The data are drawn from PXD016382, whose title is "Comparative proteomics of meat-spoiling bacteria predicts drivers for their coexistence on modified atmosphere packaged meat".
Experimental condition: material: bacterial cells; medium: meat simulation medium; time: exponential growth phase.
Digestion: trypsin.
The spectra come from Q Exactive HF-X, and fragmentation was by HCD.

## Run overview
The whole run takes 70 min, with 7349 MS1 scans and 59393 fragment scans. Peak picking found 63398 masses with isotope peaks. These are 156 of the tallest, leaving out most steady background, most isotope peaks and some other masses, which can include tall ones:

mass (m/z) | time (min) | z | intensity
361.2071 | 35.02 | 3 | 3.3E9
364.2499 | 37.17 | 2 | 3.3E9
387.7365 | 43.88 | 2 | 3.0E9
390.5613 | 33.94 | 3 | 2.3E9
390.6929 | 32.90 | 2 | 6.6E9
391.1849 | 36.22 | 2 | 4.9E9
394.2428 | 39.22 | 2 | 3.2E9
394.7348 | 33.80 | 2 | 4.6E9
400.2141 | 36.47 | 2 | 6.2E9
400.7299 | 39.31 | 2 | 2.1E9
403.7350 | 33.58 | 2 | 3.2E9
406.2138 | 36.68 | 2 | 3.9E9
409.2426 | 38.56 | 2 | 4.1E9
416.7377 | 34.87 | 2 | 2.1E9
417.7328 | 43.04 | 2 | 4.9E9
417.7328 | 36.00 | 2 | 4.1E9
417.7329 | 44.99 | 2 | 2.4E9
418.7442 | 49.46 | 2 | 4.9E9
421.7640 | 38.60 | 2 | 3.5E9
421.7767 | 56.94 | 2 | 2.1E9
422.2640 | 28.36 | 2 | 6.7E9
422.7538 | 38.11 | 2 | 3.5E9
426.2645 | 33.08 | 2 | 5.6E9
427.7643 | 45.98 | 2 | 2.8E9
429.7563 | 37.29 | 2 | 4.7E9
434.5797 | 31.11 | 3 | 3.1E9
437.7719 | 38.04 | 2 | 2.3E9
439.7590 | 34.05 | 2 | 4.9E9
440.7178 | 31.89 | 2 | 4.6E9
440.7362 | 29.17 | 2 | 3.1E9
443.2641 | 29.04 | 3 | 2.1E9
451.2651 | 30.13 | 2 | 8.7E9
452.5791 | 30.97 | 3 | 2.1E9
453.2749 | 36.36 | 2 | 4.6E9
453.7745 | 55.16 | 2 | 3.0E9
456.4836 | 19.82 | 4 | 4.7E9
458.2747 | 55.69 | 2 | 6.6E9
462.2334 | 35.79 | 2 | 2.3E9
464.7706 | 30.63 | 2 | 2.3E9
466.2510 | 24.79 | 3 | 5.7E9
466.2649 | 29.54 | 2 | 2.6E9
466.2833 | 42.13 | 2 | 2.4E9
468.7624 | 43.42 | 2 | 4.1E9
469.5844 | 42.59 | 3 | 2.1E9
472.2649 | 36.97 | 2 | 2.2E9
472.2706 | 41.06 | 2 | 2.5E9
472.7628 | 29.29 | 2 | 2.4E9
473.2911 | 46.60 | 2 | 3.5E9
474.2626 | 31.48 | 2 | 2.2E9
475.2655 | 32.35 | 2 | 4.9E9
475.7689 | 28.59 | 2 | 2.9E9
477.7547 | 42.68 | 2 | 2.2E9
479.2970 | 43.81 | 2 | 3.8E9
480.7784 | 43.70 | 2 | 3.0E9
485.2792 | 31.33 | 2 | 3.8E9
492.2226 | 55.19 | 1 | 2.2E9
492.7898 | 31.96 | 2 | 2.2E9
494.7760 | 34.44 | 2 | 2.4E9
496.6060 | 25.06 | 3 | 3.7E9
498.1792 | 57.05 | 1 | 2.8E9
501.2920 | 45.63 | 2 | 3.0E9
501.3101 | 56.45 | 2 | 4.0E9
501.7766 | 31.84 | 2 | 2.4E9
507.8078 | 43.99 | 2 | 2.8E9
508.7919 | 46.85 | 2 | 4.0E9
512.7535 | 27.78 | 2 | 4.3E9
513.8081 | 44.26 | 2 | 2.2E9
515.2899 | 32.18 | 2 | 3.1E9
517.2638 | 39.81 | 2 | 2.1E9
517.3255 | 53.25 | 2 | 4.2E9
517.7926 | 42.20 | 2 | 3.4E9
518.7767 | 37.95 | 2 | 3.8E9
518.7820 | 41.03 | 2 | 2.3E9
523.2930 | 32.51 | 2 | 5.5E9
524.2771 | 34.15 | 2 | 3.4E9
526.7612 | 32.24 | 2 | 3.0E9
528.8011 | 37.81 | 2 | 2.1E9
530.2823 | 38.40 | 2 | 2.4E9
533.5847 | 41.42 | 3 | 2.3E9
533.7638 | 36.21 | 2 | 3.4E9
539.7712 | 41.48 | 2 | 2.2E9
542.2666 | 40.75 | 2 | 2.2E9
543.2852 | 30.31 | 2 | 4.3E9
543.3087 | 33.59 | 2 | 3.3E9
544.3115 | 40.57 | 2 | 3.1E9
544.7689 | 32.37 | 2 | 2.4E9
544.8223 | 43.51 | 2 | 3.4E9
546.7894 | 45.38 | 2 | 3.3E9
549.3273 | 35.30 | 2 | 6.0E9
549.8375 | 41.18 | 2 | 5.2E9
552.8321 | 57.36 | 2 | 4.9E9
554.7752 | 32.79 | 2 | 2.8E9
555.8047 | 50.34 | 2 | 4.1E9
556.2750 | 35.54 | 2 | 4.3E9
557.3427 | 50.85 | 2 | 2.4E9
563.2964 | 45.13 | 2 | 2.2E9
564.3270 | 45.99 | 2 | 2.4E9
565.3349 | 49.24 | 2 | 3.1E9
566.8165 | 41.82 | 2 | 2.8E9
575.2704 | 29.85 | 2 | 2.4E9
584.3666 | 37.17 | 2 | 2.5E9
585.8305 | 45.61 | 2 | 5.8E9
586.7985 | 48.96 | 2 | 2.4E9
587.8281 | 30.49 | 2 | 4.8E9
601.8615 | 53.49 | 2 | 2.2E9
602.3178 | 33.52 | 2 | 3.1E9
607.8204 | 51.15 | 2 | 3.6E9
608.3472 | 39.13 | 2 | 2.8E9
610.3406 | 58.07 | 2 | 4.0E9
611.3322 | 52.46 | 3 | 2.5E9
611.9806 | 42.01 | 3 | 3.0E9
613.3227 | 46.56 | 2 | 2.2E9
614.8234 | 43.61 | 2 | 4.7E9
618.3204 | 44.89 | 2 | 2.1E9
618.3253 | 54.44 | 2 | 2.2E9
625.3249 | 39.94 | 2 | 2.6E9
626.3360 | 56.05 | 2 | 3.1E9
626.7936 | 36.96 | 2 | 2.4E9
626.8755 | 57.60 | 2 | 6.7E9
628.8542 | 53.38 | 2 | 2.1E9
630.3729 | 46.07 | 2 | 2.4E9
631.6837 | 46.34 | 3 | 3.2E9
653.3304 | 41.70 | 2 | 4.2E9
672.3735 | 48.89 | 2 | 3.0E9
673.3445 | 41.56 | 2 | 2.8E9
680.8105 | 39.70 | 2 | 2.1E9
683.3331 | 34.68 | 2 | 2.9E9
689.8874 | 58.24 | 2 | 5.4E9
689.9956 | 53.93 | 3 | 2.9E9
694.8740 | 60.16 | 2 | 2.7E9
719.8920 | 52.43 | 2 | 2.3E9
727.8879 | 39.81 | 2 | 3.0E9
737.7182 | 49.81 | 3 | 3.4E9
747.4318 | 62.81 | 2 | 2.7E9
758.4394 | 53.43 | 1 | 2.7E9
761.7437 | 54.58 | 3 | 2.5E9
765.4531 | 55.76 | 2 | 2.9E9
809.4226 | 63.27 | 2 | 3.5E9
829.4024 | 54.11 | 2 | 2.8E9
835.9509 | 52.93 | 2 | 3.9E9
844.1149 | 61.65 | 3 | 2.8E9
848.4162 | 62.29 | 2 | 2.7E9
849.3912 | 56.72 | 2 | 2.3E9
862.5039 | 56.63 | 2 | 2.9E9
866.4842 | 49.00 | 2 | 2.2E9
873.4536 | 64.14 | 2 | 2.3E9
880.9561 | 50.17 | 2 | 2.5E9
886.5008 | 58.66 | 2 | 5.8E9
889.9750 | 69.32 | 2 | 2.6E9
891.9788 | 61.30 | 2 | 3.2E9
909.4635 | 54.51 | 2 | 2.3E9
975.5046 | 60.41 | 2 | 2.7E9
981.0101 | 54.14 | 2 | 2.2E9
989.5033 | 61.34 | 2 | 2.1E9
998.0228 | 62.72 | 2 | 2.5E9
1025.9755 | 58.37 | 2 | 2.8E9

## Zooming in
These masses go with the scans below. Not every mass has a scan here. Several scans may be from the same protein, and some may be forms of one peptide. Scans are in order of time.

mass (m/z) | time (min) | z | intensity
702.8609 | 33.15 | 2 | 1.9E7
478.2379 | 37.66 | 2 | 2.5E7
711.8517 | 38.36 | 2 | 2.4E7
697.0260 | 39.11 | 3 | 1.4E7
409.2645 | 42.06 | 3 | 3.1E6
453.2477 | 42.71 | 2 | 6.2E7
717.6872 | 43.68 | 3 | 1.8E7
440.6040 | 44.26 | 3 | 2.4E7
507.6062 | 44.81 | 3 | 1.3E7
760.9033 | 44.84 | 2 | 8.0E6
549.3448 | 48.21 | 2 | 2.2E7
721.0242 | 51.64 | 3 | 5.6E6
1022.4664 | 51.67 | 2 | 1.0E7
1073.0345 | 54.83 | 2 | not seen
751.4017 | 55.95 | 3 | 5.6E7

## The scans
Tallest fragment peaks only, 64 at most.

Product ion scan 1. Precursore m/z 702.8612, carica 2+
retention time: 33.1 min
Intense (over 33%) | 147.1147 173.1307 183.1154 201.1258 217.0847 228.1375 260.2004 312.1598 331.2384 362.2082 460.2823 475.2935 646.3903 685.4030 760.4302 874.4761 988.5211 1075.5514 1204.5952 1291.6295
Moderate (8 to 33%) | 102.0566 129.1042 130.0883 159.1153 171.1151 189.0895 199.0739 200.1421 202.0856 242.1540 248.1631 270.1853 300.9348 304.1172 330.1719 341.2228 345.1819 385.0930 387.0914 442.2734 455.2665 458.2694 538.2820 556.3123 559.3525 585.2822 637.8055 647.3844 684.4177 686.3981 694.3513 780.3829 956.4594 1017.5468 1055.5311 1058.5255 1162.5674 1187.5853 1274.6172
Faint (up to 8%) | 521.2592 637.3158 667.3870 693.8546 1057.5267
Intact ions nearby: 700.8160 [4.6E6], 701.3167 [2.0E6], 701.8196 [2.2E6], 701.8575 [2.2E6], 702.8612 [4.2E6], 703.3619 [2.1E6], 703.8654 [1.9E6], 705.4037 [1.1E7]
Likeliest peptide: ISESNNNSVEALK, high
From: Carbamoyl phosphate synthase large chain (carB, A0A9Q3XTS1)
What each peak is:
  1075.5514 y10
  147.1147 y1
  1291.6295 y12
  460.2823 y4
  201.1258 b2
  173.1307 a2
  331.2384 y3
  1204.5952 y11
  988.5211 y9
  646.3903 y6
  760.4302 y7
  312.1598 b3-18
  874.4761 y8
  183.1154 b2-18
  260.2004 y2
  217.0847 int SE
  102.0566 imm. E
  129.1042 y1-18
  189.0895 int SE-28
  130.0883 y1-17
  559.3525 y5
  199.0739 int SE-18
  1058.5255 y10-17
  637.8055 y12-17(2+)
  304.1172 int SES
  538.2820 y10(2+)
  442.2734 y4-18
  694.3513 p-17(2+)
  202.0856 int SN
  330.1719 b3
  693.8546 p-18(2+)
  637.3158 y12-18(2+)

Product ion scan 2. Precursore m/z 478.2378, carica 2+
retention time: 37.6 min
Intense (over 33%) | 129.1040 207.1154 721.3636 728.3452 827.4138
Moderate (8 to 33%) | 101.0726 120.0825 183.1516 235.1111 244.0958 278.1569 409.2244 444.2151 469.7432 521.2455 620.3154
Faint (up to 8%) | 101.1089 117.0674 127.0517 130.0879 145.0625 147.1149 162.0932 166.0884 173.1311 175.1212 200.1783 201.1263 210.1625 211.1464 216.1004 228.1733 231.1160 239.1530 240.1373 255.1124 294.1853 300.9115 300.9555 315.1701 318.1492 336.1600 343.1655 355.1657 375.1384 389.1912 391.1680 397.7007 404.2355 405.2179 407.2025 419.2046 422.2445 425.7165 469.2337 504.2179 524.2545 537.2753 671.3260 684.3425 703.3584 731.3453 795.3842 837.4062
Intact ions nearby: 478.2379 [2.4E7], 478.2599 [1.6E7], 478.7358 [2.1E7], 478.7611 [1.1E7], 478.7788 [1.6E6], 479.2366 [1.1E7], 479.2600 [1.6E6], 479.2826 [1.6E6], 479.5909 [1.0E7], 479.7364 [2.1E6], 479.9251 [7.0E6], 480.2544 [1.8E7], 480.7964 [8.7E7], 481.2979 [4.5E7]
Likeliest peptide: SFTVNEMK, high
From: Carbamoyl phosphate synthase large chain (carB, A0A9Q3XTS1)
What each peak is:
  207.1154 a2
  129.1040 y1-18
  721.3636 y6
  120.0825 imm. F
  521.2455 y4
  235.1111 b2
  620.3154 y5
  278.1569 y2
  244.0958 int NE
  444.2151 int TVNE
  147.1149 y1
  469.2337 p-18(2+)
  173.1311 int TV-28
  101.1089 imm. K
  504.2179 y4-17
  389.1912 y3-18
  425.7165 y7-18(2+)
  375.1384 int NEM
  201.1263 int TV
  318.1492 b3-18
  130.0879 y1-17
  315.1701 int TVN
  343.1655 int VNE
  336.1600 b3
  407.2025 y3
  216.1004 int NE-28
  703.3584 y6-18

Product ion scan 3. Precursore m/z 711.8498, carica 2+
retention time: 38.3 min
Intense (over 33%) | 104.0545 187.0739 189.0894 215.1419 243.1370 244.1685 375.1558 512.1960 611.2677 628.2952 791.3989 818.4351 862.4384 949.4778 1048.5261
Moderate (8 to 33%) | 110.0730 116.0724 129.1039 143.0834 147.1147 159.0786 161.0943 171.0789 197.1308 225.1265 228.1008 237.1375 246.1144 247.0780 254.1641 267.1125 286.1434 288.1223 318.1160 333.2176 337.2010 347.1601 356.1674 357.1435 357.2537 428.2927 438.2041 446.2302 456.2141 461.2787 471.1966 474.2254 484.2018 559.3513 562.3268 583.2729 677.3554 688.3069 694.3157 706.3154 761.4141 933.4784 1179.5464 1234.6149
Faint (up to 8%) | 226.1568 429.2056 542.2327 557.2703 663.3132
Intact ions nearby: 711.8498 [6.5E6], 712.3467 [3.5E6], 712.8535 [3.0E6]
Likeliest peptide: STGEVMGSDTTLPK, high
From: Carbamoyl phosphate synthase large chain (carB, A0A9Q3XTS1)
What each peak is:
  949.4778 y9
  818.4351 y8
  244.1685 y2
  375.1558 b4
  104.0545 imm. M
  189.0894 b2
  286.1434 int GEV
  228.1008 b3-18
  1234.6149 y12
  357.1435 b4-18
  161.0943 a2
  474.2254 b5
  147.1147 y1
  456.2141 b5-18
  446.2302 a5
  347.1601 a4
  129.1039 y1-18
  288.1223 int TGE
  761.4141 y7
  559.3513 y5
  171.0789 b2-18
  357.2537 y3
  246.1144 b3
  226.1568 y2-18
Further peaks fit a co-eluting peptide: EIMDAANDTGASVK/2 at m/z 711.34, with b2 243.1370, y3 333.2176, y5 461.2787, y6 562.3268, y7 677.3554, y8 791.3989, y9 862.4384, y10 933.4784, y12 1179.5464

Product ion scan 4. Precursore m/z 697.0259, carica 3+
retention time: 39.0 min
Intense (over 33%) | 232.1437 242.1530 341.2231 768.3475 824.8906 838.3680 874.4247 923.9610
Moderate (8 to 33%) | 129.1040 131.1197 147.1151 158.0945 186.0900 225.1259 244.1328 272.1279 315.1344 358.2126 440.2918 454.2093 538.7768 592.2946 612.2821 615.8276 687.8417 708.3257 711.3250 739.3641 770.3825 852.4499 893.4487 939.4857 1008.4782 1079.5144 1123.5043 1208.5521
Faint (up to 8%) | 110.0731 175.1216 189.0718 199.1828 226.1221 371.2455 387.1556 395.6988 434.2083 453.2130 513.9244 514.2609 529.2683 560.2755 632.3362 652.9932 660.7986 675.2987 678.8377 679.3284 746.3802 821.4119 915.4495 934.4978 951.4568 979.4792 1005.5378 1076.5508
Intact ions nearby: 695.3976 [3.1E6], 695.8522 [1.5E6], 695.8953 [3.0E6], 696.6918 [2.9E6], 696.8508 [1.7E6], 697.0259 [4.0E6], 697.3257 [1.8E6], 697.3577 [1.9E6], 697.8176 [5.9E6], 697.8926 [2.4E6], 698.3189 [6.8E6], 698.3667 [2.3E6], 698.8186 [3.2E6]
Likeliest peptide: LQVVINTTQADDRAESDGR via the M+1 peak, high
From: Carbamoyl phosphate synthase large chain (carB, A0A9Q3XTS1)
What each peak is:
  242.1530 b2
  923.9610 y17(2+)
  874.4247 y16(2+)
  824.8906 y15(2+)
  232.1437 y2
  768.3475 y14(2+)
  341.2231 b3
  225.1259 b2-17
  158.0945 y1-17
  711.3250 y13(2+)
  440.2918 b4
  315.1344 int QAD
  979.4792 y18-17(2+)
  175.1216 y1
  453.2130 y8(2+)
  434.2083 y4
  660.7986 y12(2+)
  915.4495 y17-17(2+)
  395.6988 y7(2+)

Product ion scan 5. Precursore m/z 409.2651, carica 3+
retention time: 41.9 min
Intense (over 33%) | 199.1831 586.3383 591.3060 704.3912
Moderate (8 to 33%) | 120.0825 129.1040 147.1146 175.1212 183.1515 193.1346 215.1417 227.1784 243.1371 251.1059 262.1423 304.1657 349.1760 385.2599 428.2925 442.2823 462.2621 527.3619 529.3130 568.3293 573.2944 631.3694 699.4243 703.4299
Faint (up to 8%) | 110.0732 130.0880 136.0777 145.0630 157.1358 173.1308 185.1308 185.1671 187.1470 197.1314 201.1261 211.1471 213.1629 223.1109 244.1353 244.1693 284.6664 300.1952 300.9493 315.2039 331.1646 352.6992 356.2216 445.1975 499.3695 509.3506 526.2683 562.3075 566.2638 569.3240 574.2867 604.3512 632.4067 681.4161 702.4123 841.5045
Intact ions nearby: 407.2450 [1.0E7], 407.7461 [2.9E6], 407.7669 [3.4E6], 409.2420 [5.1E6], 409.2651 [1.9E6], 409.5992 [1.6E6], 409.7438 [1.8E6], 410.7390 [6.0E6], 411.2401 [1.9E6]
Likeliest peptide: KSVIVLGSGPIR, high
From: Carbamoyl phosphate synthase large chain (carB, A0A9Q3XTS1)
What each peak is:
  586.3383 y6
  527.3619 b5
  428.2925 b4
  175.1212 y1
  529.3130 y5
  568.3293 y6-18
  442.2823 y4
  385.2599 y3
  699.4243 y7
  193.1346 y3(2+)
  499.3695 a5
  681.4161 y7-18
  284.6664 y6-18(2+)
  315.2039 b3
  509.3506 b5-18
  300.1952 int SVI
Further peaks fit a co-eluting peptide: ILELSDK/2 at m/z 409.24, with y1 147.1146, b2 227.1784, y2 262.1423, y3 349.1760, b3 356.2216, y4 462.2621, y5 591.3060, y6 704.3912

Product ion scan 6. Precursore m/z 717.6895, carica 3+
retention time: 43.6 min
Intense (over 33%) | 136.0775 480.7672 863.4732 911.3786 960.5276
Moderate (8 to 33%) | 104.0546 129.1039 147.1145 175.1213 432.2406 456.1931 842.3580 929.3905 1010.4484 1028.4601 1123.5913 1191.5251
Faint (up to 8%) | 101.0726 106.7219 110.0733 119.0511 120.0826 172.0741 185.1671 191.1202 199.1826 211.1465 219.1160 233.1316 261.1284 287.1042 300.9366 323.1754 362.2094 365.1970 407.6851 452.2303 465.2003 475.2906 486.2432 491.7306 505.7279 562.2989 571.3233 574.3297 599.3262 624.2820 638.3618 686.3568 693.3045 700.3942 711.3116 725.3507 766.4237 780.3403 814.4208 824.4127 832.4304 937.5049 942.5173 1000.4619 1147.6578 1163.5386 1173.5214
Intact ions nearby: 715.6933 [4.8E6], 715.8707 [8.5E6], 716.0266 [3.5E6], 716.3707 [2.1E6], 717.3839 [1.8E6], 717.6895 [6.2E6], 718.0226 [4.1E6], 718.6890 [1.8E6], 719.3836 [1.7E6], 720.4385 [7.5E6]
Likeliest peptide: AGVHSGDSMSVYPPQYLSQK, high
From: Carbamoyl phosphate synthase large chain (carB, A0A9Q3XTS1)
What each peak is:
  960.5276 y8
  136.0775 imm. Y
  480.7672 y8(2+)
  911.3786 b10-18
  863.4732 y7
  1028.4601 b11
  1010.4484 b11-18
  929.3905 b10
  456.1931 b10-18(2+)
  1191.5251 b12
  1123.5913 y9
  432.2406 y7(2+)
  129.1039 y1-18
  104.0546 imm. M
  842.3580 b9
  147.1145 y1
  599.3262 int PPQYL
  711.3116 b8
  562.2989 y9(2+)
  362.2094 y3
  233.1316 int YP-28
  624.2820 b7
  465.2003 b10(2+)
  505.7279 b11-18(2+)
  1000.4619 a11
  365.1970 b4
  638.3618 y5
  486.2432 int YPPQ
  261.1284 int YP
  686.3568 int PPQYLS
  766.4237 y6
  942.5173 y8-18
  101.0726 a2
  323.1754 int PPQ
  452.2303 b5
  693.3045 b8-18
  110.0733 imm. H
  1173.5214 b12-18
  475.2906 y4

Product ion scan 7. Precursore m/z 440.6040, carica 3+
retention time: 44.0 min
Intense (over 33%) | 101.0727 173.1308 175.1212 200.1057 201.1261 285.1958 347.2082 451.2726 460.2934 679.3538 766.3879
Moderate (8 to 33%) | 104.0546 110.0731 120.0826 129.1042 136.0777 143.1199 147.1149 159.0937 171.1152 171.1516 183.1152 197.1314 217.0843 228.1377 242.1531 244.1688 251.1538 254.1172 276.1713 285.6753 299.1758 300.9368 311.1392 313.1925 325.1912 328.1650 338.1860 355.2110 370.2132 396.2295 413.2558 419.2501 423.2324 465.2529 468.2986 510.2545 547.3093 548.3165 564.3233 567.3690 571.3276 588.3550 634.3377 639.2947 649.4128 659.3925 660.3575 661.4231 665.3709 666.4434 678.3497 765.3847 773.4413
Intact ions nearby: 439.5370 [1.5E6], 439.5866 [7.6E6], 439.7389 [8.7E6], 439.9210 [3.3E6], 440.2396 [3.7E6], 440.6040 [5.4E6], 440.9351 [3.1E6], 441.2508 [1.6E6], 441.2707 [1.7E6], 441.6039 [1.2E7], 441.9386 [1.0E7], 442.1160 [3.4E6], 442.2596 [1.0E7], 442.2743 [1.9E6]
Likeliest peptide: VTHIPLAQLATR, high
From: Carbamoyl phosphate synthase large chain (carB, A0A9Q3XTS1)
What each peak is:
  173.1308 a2
  460.2934 y4
  347.2082 y3
  201.1261 b2
  101.0727 imm. Q
  175.1212 y1
  451.2726 b4
  338.1860 b3
  588.3550 y5
  313.1925 int LAQ
  571.3276 y5-17
  110.0731 imm. H
  276.1713 y2
  285.6753 y5-18(2+)
  659.3925 y6
  183.1152 b2-18

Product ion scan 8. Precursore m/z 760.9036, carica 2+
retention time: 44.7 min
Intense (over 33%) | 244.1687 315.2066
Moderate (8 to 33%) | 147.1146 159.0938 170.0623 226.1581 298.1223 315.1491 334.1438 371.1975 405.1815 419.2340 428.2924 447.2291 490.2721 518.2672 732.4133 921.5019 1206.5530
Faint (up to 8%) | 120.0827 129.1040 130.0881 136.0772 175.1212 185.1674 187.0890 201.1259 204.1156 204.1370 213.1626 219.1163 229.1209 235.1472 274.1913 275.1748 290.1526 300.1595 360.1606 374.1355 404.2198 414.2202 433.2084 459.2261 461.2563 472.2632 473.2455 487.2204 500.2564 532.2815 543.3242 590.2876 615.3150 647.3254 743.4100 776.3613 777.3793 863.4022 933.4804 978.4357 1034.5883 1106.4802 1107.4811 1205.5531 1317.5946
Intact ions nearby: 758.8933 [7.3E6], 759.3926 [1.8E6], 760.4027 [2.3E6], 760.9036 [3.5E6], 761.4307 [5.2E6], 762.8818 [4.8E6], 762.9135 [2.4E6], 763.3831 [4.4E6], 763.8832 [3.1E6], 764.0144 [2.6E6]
Likeliest peptide: DSGNILPGHGGILDR, fairly high
From: Phosphatidate cytidylyltransferase (C122C_1807, A0A9Q3SWK5)
What each peak is:
  921.5019 y9
  487.2204 b5
  374.1355 b4
  175.1212 y1
  1034.5883 y10
  461.2563 y9(2+)
  290.1526 y2
  459.2261 a5

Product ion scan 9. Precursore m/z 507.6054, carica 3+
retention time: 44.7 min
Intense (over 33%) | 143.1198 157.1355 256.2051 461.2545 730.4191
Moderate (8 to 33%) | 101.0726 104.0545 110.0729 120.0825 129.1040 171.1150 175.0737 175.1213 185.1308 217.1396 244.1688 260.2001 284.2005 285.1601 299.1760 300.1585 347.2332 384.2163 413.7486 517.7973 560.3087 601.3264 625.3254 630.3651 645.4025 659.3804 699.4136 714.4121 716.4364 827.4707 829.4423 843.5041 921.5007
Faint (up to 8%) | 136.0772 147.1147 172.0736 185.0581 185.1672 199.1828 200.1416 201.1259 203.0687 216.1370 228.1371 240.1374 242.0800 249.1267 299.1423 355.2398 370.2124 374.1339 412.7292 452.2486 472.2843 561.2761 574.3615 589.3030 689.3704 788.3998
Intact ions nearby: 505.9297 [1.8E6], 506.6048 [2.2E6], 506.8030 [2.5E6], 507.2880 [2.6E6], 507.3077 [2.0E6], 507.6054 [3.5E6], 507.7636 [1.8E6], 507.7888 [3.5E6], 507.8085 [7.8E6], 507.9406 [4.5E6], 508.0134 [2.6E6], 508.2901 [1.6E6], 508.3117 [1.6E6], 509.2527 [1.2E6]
The same neutral mass as scan 8, at another charge and at about the same time. Recurring here: scan 8's b4, y1, y9 and y9(2+).
Likeliest peptide: DSGNILPGHGGILDR, high
From: Phosphatidate cytidylyltransferase (C122C_1807, A0A9Q3SWK5)
What each peak is:
  461.2545 y9(2+)
  921.5007 y9
  110.0729 imm. H
  384.2163 y7(2+)
  517.7973 y10(2+)
  175.0737 a2
  630.3651 y6
  175.1213 y1
  203.0687 b2
  452.2486 y9-18(2+)
  185.0581 b2-18
  242.0800 b3-18
  412.7292 y8(2+)
  374.1339 b4
Further peaks fit a co-eluting peptide: GLQAANISKL/2 at m/z 507.81, with b2 171.1150, y2 260.2001, b3 299.1760, y3 347.2332, b4 370.2124, y5 574.3615, y6 645.4025, y7 716.4364

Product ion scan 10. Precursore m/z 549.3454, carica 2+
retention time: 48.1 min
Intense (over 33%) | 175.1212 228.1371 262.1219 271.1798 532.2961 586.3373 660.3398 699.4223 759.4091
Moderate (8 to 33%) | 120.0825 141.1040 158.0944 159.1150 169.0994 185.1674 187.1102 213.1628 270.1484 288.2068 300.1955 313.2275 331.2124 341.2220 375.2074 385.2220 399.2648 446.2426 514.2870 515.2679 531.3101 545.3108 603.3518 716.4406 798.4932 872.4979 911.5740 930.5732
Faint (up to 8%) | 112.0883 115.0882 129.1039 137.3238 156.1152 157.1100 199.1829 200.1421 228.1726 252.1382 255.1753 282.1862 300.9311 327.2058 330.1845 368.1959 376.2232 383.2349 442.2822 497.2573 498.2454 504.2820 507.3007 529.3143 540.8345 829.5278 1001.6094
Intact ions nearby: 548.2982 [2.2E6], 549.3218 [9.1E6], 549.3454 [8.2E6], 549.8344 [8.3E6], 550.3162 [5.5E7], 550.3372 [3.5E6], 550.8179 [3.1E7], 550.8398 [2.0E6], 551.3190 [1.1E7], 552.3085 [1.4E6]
Compared with scan 5, the neutral mass is about 128.10 Da lighter. Shared peaks include scan 5's y1, y4, y5, y6 and y7. Moved by the same mass: scan 5's b3 to 187.1102 (b2 here), b4 to 300.1955 (b3 here), b5 to 399.2648 (b4 here).
Likeliest peptide: SVIVLGSGPIR, fairly high or SVLVLGSGPIR, very low
From: Carbamoyl phosphate synthase large chain (carB, A0A9Q3XTS1)
What each peak is under the best match:
  175.1212 y1
  271.1798 y2-17
  586.3373 y6
  699.4223 y7
  300.1955 b3
  798.4932 y8
  187.1102 b2
  159.1150 a2
  288.2068 y2
  158.0944 y1-17
  169.0994 b2-18
  399.2648 b4
  911.5740 y9
  540.8345 p-17(2+)
  529.3143 y5
  442.2822 y4
  112.0883 imm. R-17
  157.1100 y1-18
  282.1862 b3-18

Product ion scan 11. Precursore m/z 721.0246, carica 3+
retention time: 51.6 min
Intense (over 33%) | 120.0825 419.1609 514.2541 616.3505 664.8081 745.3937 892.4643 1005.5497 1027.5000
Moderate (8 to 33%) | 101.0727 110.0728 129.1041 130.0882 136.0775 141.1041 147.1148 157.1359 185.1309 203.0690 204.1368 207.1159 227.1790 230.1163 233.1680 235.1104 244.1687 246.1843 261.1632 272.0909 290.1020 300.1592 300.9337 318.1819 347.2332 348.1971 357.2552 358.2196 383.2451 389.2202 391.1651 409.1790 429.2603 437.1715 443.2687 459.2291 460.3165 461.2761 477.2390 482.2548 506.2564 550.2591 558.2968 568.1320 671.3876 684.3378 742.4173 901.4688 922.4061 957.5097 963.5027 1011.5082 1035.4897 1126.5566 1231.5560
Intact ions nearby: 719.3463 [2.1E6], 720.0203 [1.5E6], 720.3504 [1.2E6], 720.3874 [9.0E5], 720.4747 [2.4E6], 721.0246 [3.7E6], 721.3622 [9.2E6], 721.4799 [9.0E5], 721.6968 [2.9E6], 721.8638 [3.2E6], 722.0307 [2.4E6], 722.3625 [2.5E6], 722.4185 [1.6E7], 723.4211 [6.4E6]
Likeliest peptide: LADMGFETGLVPADDM[Oxidation]VHVK, fairly high
From: Carbamoyl phosphate synthase large chain (carB, A0A9Q3XTS1)
What each peak is:
  1027.5000 y9
  514.2541 y9(2+)
  120.0825 imm. F
  963.5027 y9-64
  300.1592 b3
  147.1148 y1
  185.1309 b2
  129.1041 y1-18
  922.4061 b9
  157.1359 a2
  110.0728 imm. H
  482.2548 y9-64(2+)
  246.1843 y2
  130.0882 y1-17
  1035.4897 b10
  383.2451 y3

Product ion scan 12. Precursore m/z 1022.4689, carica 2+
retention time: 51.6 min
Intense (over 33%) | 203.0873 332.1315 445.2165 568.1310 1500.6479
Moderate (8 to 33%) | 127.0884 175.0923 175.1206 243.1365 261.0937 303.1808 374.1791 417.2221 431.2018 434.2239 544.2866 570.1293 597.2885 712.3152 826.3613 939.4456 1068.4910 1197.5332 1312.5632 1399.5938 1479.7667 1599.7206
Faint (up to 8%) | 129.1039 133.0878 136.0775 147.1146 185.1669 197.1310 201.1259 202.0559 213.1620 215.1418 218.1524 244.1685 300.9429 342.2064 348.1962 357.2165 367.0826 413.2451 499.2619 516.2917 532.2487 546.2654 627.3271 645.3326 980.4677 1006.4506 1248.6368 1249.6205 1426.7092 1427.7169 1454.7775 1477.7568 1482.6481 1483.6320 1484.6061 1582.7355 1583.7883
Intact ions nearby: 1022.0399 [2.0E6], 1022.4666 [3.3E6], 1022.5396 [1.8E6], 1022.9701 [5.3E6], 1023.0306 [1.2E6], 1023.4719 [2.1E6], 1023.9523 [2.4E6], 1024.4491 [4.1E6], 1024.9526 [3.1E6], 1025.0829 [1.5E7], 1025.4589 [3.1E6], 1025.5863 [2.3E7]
Likeliest peptide: AMEIVTSDEELNDYMQR, high
From: Carbamoyl phosphate synthase large chain (carB, A0A9Q3XTS1)
What each peak is:
  332.1315 b3
  1500.6479 y12
  445.2165 b4
  203.0873 b2
  1399.5938 y11
  175.0923 a2
  597.2885 y4
  1599.7206 y13
  826.3613 y6
  1312.5632 y10
  939.4456 y7
  417.2221 a4
  1197.5332 y9
  434.2239 y3
  1068.4910 y8
  175.1206 y1
  544.2866 b5
  303.1808 y2
  712.3152 y5
  243.1365 int EI
  261.0937 int ME
  374.1791 int MEI
  215.1418 int EI-28
  136.0775 imm. Y
  516.2917 a5
  645.3326 b6
  342.2064 int EIV
  201.1259 int VT
  213.1620 int IV
  185.1669 int IV-28
  627.3271 b6-18

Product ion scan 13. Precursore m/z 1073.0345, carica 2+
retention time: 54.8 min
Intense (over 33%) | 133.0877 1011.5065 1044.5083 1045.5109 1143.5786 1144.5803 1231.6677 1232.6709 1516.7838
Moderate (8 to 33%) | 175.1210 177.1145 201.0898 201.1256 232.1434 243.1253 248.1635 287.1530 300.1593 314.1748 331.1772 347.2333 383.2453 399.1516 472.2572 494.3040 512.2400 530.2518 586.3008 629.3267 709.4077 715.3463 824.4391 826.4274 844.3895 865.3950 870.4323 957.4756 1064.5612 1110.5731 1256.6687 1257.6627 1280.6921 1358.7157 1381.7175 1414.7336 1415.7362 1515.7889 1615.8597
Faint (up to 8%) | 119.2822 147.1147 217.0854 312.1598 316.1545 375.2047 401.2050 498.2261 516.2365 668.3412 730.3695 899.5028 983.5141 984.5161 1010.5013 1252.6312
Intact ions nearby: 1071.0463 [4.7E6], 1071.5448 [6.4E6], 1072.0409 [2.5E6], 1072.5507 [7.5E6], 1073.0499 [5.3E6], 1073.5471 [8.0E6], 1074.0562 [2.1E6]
Relative to scan 11, this peptide measures about 16.00 Da lighter. Recurring here: scan 11's b3, y1 and y3. Moved by the same mass: that scan's y9 to 1011.5065.
Likeliest peptide: LADMGFETGLVPADDMVHVK, fairly high
From: Carbamoyl phosphate synthase large chain (carB, A0A9Q3XTS1)
What each peak is:
  1011.5065 y9
  1110.5731 y10
  300.1593 b3
  383.2453 y3
  865.3950 b8
  1280.6921 y12
  147.1147 y1
Further peaks fit a co-eluting peptide: AEISEVTGTIVSIEENPAER/2 at m/z 1072.55, with y1 175.1210, b2 201.0898, b3 314.1748, y3 375.2047, b4 401.2050, y4 472.2572, b5 530.2518, y5 586.3008, b6 629.3267, y6 715.3463, b7 730.3695, y7 844.3895, y8 957.4756, y9 1044.5083, y10 1143.5786, y11 1256.6687, y13 1414.7336, y14 1515.7889

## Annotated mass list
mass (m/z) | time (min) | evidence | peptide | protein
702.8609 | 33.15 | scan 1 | ISESNNNSVEALK | carB
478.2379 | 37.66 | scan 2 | SFTVNEMK | carB
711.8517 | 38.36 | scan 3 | STGEVMGSDTTLPK | carB
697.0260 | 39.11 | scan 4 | LQVVINTTQADDRAESDGR via the M+1 peak | carB
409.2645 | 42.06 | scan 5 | KSVIVLGSGPIR | carB
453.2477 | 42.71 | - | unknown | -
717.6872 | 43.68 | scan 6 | AGVHSGDSMSVYPPQYLSQK | carB
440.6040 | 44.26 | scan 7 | VTHIPLAQLATR | carB
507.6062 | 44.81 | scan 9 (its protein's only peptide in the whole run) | DSGNILPGHGGILDR | Phosphatidate cytidylyltransferase (A0A9Q3SWK5) (rests on one peptide)
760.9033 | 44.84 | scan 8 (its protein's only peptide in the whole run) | DSGNILPGHGGILDR | Phosphatidate cytidylyltransferase (A0A9Q3SWK5) (rests on one peptide)
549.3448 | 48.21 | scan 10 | SVIVLGSGPIR | carB
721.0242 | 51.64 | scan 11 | LADMGFETGLVPADDM[Oxidation]VHVK | carB
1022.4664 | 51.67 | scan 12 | AMEIVTSDEELNDYMQR | carB
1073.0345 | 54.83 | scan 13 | LADMGFETGLVPADDMVHVK | carB
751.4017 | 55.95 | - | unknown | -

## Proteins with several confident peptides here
- Scans 1, 2, 3, 4, 5, 6, 7, 10, 11, 12 and 13: 10 peptides of Carbamoyl phosphate synthase large chain (carB, A0A9Q3XTS1). These scans cover residues 552-563, 716-732, 776-795, 847-858, 865-884, 906-919, 987-999, 1003-1021 and 1052-1059 of its 1059 residues.